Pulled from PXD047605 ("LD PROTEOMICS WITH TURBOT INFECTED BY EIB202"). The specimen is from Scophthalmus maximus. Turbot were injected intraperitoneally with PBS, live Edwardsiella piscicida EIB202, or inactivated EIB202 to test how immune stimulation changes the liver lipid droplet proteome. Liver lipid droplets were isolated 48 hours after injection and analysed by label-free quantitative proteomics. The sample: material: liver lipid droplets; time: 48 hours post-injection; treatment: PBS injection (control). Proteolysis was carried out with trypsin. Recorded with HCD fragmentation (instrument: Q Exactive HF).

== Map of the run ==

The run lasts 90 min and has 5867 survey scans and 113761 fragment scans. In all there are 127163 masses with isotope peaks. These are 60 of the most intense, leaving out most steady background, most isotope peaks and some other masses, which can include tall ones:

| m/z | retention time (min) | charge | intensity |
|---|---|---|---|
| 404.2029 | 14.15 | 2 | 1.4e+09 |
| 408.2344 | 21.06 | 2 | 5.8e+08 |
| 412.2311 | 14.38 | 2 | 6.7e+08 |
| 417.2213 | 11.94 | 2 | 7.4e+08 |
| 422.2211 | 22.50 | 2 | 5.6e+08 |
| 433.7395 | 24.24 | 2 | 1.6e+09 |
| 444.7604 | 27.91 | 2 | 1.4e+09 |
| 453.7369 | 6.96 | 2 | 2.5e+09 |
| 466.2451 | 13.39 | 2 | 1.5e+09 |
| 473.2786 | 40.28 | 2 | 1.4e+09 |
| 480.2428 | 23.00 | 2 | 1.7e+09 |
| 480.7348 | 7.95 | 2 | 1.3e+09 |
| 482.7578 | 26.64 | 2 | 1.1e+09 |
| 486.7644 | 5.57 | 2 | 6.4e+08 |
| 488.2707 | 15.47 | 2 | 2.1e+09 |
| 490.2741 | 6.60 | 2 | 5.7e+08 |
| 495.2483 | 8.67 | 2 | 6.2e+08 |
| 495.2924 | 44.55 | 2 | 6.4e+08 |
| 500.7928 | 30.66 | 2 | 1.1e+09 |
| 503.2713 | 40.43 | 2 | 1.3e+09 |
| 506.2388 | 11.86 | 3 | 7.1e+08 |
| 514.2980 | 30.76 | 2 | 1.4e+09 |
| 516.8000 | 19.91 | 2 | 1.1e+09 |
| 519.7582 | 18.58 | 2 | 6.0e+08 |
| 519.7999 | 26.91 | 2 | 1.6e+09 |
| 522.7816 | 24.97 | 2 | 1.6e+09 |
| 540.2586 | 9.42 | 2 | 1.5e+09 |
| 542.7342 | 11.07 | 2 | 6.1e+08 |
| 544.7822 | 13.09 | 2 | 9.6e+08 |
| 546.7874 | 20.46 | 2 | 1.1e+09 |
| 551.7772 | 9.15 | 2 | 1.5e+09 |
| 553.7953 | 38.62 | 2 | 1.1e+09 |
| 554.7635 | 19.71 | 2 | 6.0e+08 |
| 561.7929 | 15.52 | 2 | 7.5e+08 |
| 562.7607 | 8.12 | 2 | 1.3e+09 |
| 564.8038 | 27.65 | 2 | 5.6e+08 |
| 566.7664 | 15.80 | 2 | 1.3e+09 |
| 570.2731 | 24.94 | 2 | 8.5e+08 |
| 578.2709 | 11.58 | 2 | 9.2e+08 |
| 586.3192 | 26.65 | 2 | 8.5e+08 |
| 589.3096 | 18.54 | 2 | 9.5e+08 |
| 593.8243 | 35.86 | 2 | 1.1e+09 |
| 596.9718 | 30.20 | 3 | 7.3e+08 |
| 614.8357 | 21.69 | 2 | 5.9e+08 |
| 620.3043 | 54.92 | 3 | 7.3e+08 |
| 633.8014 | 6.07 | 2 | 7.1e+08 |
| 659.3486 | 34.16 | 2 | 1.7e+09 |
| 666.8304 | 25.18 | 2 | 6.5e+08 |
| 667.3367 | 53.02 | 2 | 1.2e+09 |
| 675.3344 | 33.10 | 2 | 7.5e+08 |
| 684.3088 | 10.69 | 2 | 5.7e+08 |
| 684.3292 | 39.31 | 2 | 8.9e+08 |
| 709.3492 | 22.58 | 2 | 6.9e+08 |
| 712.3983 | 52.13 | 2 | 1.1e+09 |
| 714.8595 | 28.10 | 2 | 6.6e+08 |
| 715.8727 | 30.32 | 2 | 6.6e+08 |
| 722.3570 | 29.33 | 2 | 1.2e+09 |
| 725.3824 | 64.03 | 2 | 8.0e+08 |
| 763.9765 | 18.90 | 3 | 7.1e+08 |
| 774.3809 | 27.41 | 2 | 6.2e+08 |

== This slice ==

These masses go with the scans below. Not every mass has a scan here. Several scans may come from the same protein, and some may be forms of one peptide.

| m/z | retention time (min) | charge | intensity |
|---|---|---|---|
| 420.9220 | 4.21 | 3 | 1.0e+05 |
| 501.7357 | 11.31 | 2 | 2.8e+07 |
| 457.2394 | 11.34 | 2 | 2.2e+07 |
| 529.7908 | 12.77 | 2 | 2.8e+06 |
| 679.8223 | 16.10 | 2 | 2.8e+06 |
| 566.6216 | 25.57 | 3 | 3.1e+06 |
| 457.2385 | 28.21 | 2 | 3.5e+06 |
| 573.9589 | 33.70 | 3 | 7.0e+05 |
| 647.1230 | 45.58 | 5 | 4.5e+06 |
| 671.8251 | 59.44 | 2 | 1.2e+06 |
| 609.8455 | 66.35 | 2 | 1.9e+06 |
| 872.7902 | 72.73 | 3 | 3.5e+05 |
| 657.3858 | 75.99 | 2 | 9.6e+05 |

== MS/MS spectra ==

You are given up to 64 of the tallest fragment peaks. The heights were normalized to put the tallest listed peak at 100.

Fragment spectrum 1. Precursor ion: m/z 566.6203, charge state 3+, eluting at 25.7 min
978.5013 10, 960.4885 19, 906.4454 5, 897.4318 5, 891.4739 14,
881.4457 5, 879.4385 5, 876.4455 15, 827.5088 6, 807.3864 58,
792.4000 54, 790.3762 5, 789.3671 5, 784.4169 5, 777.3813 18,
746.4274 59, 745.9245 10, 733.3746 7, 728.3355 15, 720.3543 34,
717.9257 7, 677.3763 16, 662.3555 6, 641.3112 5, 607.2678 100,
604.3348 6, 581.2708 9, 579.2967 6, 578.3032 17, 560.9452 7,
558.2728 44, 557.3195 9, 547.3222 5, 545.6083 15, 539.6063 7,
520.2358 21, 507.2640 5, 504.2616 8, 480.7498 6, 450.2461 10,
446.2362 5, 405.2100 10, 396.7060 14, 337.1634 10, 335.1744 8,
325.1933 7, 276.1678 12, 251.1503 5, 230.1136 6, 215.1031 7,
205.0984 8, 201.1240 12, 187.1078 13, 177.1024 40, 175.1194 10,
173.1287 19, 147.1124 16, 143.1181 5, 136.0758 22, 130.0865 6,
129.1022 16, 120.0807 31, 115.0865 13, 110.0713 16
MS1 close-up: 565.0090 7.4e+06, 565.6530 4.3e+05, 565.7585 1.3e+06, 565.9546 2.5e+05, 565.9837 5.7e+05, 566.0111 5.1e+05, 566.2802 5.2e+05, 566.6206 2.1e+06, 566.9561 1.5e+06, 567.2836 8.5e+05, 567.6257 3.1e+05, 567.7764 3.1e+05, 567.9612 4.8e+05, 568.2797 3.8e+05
Match: AQHLGAVDVSLSDETR 0.99
Source protein: ERO1-like protein alpha (ero1a, A0A8D3DNB9)
Identified fragments:
y1	175.1194
y2	276.1678
y3	405.2100
y4	520.2358
y5	607.2678
y6	720.3543
y7	807.3864
y8	906.4454
b3	337.1634
b4	450.2461
b5	507.2640
b6	578.3032
b7	677.3763
b8	792.4000
b8++	396.7060
b9	891.4739
b9++	446.2362
b10	978.5013
y7-H2O	789.3671
b10-H2O	960.4885
b10-H2O++	480.7498
parent-NH3+++	560.9452
int. SL-CO	173.1287
int. VS	187.1078
int. SL	201.1240
int. VD	215.1031
int. HL	251.1503
immonium H	110.0713
y7-H2O M+1	790.3762

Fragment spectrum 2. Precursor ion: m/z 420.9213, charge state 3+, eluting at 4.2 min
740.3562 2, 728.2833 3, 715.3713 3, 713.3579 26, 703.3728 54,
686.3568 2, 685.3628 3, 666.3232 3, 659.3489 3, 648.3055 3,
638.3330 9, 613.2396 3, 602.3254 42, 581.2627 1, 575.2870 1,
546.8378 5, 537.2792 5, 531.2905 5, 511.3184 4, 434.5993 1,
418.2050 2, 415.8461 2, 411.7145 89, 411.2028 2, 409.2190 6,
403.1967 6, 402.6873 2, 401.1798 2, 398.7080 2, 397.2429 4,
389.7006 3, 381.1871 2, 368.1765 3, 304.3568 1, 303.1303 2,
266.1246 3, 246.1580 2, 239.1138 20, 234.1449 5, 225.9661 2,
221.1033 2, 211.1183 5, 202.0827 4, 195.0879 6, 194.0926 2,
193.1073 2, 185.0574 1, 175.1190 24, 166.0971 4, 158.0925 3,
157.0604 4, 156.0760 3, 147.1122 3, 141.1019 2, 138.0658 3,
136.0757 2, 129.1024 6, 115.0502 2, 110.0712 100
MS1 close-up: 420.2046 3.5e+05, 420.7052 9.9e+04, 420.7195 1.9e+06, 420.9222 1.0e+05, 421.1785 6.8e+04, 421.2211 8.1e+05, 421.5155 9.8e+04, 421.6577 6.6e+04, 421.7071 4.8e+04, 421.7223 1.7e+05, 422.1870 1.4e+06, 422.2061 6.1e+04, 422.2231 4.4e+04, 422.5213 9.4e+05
Match: none found
Some peaks fit a peptide that may have been co-isolated: HTALQDR [z=2] - y1 175.1190, b2 239.1138, y3 418.2050, y4 531.2905, y5 602.3254, b6 666.3232, y6 703.3728

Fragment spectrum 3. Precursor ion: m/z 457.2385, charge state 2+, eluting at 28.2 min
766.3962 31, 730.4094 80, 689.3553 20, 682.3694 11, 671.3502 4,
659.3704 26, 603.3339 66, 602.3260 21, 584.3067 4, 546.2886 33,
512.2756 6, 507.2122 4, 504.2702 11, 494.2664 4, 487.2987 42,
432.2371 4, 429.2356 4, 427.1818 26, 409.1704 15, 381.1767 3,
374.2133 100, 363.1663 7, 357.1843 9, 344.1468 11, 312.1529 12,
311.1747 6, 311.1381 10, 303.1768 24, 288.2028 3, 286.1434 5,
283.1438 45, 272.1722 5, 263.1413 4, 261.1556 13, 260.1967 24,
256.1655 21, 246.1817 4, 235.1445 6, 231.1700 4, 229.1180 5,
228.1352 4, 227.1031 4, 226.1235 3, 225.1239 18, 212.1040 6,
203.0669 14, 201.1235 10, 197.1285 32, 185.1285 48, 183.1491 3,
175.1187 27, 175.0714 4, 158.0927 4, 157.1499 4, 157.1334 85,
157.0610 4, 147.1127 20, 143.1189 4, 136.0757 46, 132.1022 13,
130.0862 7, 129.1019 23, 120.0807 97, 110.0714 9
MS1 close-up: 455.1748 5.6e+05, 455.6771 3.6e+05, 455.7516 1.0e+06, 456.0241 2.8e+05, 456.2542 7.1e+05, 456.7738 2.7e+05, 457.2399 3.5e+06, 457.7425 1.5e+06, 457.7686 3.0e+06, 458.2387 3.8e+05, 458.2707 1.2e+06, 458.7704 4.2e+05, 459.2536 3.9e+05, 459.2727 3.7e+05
Match: (-17.03)-QLSVEAQR 0.70
Source protein: Dynein regulatory complex protein 10 (SMAX5B_010999, A0A2U9BSG6), if the peptide is right
Identified fragments:
y1	175.1187
y2	303.1768
y3	374.2133
y5	602.3260
y6	689.3553
b2	225.1239
b3	312.1529
y1-NH3	158.0927
y3-NH3	357.1843
y6-H2O	671.3502
a2	197.1285
int. LSVE	429.2356
Probable second peptide in the scan: ALALGDLNK [z=2] - y1 147.1127, b2 185.1285, b3 256.1655, y2 261.1556, y5 546.2886, y6 659.3704, y7 730.4094

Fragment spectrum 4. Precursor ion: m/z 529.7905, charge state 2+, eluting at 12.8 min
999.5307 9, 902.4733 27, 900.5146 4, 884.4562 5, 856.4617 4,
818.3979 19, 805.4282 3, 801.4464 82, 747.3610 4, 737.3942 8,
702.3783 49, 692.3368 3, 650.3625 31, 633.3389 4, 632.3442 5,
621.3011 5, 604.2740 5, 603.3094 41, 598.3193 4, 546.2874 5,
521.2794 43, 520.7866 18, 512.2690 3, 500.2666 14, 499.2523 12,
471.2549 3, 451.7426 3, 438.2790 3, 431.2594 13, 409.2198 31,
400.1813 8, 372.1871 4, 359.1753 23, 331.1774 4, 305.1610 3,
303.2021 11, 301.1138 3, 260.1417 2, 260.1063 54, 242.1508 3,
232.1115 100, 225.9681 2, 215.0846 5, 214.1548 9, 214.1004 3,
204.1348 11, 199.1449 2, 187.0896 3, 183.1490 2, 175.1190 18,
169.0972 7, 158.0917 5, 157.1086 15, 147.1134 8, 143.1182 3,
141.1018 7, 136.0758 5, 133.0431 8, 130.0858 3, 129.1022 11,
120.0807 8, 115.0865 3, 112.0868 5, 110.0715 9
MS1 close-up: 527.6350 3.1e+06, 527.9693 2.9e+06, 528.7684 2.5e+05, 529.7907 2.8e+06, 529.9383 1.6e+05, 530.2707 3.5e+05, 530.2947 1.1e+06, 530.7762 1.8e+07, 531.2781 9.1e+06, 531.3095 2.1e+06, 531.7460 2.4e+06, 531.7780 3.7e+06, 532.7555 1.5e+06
Match: RPLAPDSFR 0.99
Source protein: ERO1-like protein alpha (ero1a, A0A8D3DNB9)
Identified fragments:
y1	175.1190
y3	409.2198
y5	621.3011
y6	692.3368
y7	805.4282
y8	902.4733
y8++	451.7426
b4	438.2790
b6	650.3625
b7	737.3942
b8	884.4562
y1-H2O	157.1086
y1-NH3	158.0917
y2-NH3	305.1610
y5-NH3	604.2740
b6-NH3	633.3389
parent-H2O++	520.7866
parent-NH3++	521.2794
immonium R-NH3	112.0868
immonium F	120.0807
Probable second peptide in the scan: C(+57.02)VVVGDGAVGK [z=2] - y1 147.1134, y2 204.1348, b2 260.1063, y3 303.2021, b3 359.1753, y5 431.2594, y6 546.2874, y7 603.3094, y8 702.3783, y9 801.4464, y10 900.5146

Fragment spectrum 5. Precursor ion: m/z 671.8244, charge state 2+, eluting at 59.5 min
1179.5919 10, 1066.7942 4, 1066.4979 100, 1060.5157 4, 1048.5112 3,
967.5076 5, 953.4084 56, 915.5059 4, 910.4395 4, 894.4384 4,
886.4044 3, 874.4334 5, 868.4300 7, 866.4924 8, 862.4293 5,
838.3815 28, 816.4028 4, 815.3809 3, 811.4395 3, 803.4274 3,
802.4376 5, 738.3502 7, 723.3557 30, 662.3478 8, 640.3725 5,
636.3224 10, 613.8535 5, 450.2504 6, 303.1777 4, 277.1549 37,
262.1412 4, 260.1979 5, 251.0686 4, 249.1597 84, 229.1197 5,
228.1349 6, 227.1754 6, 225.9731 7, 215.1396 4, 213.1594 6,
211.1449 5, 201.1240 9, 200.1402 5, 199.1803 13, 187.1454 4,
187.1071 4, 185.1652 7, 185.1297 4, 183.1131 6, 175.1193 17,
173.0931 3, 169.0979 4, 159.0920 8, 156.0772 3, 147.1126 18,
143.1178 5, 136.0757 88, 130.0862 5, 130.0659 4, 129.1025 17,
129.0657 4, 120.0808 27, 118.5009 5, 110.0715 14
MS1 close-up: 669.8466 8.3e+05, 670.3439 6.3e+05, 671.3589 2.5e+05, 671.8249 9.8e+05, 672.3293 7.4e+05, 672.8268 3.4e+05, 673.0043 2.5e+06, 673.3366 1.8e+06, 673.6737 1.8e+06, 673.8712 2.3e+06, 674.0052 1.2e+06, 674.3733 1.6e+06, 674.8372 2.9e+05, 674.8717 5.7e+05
Match: YLLDDSWFQR 0.99
Source protein: ERO1-like protein alpha (ero1a, A0A8D3DNB9)
Identified fragments:
y1	175.1193
y2	303.1777
y3	450.2504
y4	636.3224
y5	723.3557
y6	838.3815
y7	953.4084
y8	1066.4979
y9	1179.5919
b2	277.1549
a2	249.1597
int. LL-CO	199.1803
int. LD-CO	201.1240
int. LL	227.1754
int. LD	229.1197
immonium F	120.0808
immonium Y	136.0757
immonium W	159.0920

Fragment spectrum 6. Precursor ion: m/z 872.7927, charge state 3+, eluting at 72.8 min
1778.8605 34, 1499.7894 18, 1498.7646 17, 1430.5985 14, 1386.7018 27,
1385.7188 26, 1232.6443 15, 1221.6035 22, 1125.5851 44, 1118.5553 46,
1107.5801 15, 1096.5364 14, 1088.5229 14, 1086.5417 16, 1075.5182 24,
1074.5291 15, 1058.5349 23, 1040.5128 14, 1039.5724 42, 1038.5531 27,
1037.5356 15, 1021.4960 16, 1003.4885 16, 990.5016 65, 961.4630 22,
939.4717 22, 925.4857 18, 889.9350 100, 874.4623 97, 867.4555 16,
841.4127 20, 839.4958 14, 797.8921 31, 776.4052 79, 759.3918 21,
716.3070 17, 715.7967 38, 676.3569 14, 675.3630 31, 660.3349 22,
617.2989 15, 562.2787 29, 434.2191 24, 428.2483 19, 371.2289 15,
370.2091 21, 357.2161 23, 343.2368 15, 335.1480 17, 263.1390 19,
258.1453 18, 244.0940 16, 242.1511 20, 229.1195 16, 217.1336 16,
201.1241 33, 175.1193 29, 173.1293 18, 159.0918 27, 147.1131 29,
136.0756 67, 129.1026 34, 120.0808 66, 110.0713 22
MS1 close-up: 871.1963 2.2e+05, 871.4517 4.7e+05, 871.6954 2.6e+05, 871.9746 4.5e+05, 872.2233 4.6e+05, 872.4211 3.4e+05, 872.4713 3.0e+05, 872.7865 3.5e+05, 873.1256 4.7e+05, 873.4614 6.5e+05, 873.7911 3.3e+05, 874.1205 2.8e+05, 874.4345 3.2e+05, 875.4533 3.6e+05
Match: VTETLPHFISPYLQDVTLQVC(+57.02)R 0.99
Source protein: HEAT repeat-containing protein 1 (heatr1, A0A8D3EDX7)
Identified fragments:
y1	175.1193
y2	335.1480
y3	434.2191
y4	562.2787
y5	675.3630
y6	776.4052
y8	990.5016
y9	1118.5553
b2	201.1241
b8	925.4857
b9	1038.5531
b10	1125.5851
b12	1385.7188
b13	1498.7646
b21++	1221.6035
y6-NH3	759.3918
b10-H2O	1107.5801
a2	173.1293
int. LQ	242.1511
int. QD	244.0940
immonium H	110.0713
immonium F	120.0808
immonium Y	136.0756

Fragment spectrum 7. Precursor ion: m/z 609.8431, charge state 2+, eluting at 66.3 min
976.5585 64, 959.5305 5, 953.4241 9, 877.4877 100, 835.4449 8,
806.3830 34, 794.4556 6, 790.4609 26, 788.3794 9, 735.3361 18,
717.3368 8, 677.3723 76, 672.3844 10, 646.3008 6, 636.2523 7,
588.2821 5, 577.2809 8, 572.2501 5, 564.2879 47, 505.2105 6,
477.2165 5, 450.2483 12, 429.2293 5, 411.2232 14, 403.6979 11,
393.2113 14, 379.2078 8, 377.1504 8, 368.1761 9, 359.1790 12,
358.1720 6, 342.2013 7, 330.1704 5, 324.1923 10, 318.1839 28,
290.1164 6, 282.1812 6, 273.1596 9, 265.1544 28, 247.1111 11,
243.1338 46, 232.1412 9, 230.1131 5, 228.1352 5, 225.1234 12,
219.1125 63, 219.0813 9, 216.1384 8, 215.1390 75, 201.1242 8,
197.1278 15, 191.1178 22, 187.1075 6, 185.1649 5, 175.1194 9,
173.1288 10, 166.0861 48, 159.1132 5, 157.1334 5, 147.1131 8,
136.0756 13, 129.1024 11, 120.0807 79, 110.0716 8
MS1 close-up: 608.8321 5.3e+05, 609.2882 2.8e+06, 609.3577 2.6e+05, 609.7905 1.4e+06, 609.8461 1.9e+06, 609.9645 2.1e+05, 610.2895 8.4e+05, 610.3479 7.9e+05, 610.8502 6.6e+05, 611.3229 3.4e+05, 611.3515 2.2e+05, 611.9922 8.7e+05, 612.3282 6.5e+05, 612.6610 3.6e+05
Match: EIVSLLNAFGR 0.99
Source protein: ERO1-like protein alpha (ero1a, A0A8D3DNB9)
Identified fragments:
y1	175.1194
y2	232.1412
y3	379.2078
y4	450.2483
y5	564.2879
y6	677.3723
y7	790.4609
y8	877.4877
y9	976.5585
b2	243.1338
b3	342.2013
b4	429.2293
y9-NH3	959.5305
b2-H2O	225.1234
b3-H2O	324.1923
b4-H2O	411.2232
a2	215.1390
int. VS-CO	159.1132
int. SL-CO	173.1288
int. VS	187.1075
int. AF-CO	191.1178
int. SL	201.1242
int. AF	219.1125
int. LN	228.1352
immonium F	120.0807

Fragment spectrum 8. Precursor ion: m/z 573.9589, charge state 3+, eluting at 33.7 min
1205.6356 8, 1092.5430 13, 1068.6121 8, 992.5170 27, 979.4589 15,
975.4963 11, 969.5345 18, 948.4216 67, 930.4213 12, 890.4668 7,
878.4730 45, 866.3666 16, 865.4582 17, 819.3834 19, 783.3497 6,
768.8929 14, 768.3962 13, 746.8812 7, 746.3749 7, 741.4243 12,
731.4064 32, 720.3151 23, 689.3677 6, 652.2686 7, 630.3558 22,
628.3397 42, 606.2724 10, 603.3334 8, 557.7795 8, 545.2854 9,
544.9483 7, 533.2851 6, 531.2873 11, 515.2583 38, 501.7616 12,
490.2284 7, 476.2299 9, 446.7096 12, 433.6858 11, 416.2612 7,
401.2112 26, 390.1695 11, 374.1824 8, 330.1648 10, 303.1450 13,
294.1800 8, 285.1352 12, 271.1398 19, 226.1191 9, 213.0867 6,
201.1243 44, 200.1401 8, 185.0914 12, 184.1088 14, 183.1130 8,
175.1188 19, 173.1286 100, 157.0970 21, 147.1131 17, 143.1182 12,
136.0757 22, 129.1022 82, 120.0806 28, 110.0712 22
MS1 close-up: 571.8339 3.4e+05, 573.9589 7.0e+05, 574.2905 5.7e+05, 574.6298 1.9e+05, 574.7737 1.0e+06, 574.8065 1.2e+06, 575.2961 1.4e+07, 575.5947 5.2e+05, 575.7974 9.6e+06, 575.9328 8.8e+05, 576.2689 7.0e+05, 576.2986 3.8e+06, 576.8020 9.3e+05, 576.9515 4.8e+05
Match: SPDSQHVDLLLNPER 0.99
Source protein: ERO1-like protein alpha (ero1a, A0A8D3DNB9)
Identified fragments:
y1	175.1188
y3	401.2112
y4	515.2583
y5	628.3397
y6	741.4243
y8	969.5345
y9	1068.6121
y10++	603.3334
y13++	768.3962
y14+++	544.9483
b2	185.0914
b6	652.2686
b8	866.3666
b8++	433.6858
b9	979.4589
b9++	490.2284
b10	1092.5430
b11	1205.6356
a2	157.0970
immonium H	110.0712
y14+++ M+1	545.2854
y13++ M+1	768.8929

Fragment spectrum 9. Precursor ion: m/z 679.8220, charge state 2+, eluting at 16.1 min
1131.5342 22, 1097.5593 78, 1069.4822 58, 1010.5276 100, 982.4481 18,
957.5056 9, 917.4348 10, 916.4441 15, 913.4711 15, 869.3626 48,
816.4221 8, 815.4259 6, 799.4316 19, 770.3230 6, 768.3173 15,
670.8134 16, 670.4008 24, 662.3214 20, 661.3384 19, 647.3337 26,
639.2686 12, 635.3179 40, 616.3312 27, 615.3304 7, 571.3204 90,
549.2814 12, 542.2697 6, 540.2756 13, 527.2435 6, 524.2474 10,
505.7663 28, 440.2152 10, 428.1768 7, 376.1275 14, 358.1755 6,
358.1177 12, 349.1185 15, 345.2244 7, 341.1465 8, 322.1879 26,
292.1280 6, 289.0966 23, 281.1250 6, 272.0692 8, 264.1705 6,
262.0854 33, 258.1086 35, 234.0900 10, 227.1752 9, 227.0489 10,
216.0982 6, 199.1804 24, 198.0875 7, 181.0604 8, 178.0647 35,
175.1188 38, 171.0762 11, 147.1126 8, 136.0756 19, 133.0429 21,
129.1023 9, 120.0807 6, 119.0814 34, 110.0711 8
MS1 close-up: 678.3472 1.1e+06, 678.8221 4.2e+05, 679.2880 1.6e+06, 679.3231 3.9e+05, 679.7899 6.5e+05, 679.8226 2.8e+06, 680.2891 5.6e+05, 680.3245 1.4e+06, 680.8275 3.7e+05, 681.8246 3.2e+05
Match: TC(+57.02)SPNEVPEGIR 0.99
Source protein: ERO1-like protein alpha (ero1a, A0A8D3DNB9)
Identified fragments:
y1	175.1188
y3	345.2244
y5	571.3204
y7	799.4316
y8	913.4711
y9	1010.5276
y9++	505.7663
y10	1097.5593
y10++	549.2814
b2	262.0854
b3	349.1185
y10-H2O++	540.2756
a2	234.0900
parent-H2O++	670.8134
int. PNE	341.1465
int. SPNE	428.1768
int. PNEV	440.2152
immonium C(cam)	133.0429
Probable second peptide in the scan: C(+57.02)QSLTEDSDFR [z=2] - b2 289.0966, y2 322.1879, b3 376.1275, y4 524.2474, y5 639.2686, y6 768.3173, y7 869.3626, y8 982.4481, y9 1069.4822

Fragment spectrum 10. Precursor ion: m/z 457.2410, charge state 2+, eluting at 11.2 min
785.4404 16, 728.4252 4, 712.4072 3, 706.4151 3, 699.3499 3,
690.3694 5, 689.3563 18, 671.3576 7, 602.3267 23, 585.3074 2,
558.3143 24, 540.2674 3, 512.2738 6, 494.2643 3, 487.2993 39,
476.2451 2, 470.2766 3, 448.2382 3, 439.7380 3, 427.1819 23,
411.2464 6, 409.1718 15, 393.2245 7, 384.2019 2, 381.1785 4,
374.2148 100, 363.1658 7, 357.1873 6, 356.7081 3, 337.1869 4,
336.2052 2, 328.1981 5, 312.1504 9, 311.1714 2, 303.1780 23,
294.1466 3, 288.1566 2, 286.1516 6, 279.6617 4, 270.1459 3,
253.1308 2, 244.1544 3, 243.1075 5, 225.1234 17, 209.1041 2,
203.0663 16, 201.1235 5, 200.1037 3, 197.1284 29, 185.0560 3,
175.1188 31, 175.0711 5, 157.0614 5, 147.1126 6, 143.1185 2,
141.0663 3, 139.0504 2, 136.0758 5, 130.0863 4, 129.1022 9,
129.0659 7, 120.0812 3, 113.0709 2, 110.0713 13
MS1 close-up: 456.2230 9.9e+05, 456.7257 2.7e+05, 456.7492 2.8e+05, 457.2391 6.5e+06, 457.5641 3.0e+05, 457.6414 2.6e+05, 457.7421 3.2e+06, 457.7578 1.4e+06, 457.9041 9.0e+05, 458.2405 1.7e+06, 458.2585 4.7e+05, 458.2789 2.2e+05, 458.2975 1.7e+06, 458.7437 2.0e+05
Match: (-17.03)-QLSVEAQR 0.99
Source protein: Dynein regulatory complex protein 10 (SMAX5B_010999, A0A2U9BSG6)
Identified fragments:
y1	175.1188
y2	303.1780
y3	374.2148
y5	602.3267
y6	689.3563
b2	225.1234
b5	540.2674
y2-NH3	286.1516
y3-NH3	357.1873
b3-H2O	294.1466
a2	197.1284
a5	512.2738
parent-H2O++	448.2382
int. AQ	200.1037
int. LS	201.1235

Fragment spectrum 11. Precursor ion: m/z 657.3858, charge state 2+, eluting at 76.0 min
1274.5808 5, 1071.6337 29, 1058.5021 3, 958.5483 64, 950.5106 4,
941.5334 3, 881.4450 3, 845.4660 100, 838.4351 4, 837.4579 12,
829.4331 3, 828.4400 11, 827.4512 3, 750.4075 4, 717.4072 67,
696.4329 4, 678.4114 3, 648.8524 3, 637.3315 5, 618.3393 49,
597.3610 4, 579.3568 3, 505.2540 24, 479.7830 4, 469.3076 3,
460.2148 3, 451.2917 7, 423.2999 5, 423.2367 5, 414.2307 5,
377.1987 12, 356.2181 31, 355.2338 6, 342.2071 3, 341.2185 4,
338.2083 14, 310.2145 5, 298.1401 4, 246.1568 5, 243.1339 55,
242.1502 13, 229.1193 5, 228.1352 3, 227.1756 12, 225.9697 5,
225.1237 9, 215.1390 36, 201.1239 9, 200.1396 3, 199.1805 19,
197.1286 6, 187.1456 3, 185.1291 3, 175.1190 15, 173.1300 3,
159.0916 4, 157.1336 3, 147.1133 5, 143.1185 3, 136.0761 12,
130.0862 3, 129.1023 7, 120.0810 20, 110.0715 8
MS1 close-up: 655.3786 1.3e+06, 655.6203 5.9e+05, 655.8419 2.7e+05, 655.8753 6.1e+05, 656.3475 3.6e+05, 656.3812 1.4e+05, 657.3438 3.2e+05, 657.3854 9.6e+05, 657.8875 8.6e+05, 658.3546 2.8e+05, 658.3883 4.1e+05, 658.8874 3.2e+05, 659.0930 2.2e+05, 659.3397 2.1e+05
Match: ELLLQVLQMAR 0.99
Source protein: ERO1-like protein alpha (ero1a, A0A8D3DNB9)
Identified fragments:
y1	175.1190
y2	246.1568
y3	377.1987
y4	505.2540
y5	618.3393
y6	717.4072
y7	845.4660
y7++	423.2367
y8	958.5483
y8++	479.7830
y9	1071.6337
b2	243.1339
b3	356.2181
b5	597.3610
b6	696.4329
y7-NH3	828.4400
b2-H2O	225.1237
b3-H2O	338.2083
b4-H2O	451.2917
a2	215.1390
int. LL-CO	199.1805
int. QV-CO	200.1396
int. LL	227.1756
int. QV	228.1352
int. LQ	242.1502
int. LQV	341.2185
int. LLQ	355.2338

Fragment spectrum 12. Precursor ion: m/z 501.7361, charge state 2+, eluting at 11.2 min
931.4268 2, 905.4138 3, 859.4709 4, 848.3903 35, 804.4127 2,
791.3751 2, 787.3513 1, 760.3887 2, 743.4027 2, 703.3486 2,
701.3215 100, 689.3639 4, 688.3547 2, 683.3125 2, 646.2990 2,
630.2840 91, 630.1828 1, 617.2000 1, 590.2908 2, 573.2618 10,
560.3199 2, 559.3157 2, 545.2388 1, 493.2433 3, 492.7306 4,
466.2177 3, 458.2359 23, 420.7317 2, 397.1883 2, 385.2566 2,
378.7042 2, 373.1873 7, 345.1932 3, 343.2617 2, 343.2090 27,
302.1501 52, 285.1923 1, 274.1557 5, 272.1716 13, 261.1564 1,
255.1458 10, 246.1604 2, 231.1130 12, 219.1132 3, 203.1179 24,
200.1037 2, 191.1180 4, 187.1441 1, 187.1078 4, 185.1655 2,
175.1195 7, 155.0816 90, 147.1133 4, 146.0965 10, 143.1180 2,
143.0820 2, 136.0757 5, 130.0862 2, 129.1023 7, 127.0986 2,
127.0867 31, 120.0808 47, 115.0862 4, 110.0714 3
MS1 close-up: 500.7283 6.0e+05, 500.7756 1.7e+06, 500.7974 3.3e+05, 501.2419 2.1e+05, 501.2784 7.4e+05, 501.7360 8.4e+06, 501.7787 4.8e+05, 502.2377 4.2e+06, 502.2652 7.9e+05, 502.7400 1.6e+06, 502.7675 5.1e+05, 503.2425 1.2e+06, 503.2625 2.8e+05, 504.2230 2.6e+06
Match: no peptide assigned

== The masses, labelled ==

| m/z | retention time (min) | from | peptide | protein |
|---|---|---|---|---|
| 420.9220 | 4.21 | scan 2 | unassigned | - |
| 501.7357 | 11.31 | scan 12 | unassigned | - |
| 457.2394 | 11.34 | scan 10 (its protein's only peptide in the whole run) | (-17.03)-QLSVEAQR | Dynein regulatory complex protein 10 (A0A2U9BSG6) (rests on one peptide) |
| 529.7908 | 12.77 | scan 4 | RPLAPDSFR | ero1a |
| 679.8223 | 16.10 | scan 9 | TC(+57.02)SPNEVPEGIR | ero1a |
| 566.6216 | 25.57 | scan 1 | AQHLGAVDVSLSDETR | ero1a |
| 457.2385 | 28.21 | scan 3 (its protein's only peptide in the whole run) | (-17.03)-QLSVEAQR (uncertain) | Dynein regulatory complex protein 10 (A0A2U9BSG6), if the peptide is right (rests on one peptide) |
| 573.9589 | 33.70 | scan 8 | SPDSQHVDLLLNPER | ero1a |
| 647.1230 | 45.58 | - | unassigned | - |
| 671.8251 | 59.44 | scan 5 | YLLDDSWFQR | ero1a |
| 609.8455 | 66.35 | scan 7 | EIVSLLNAFGR | ero1a |
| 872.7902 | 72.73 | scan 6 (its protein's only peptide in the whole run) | VTETLPHFISPYLQDVTLQVC(+57.02)R | heatr1 (rests on one peptide) |
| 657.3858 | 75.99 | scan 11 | ELLLQVLQMAR | ero1a |

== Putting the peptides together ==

- Scans 1, 4, 5, 7, 8, 9 and 11: 7 peptides of ERO1-like protein alpha (ero1a, A0A8D3DNB9). These scans cover residues 204-215, 237-252, 276-290, 319-327, 403-412, 479-489 and 577-587 of its 606 residues.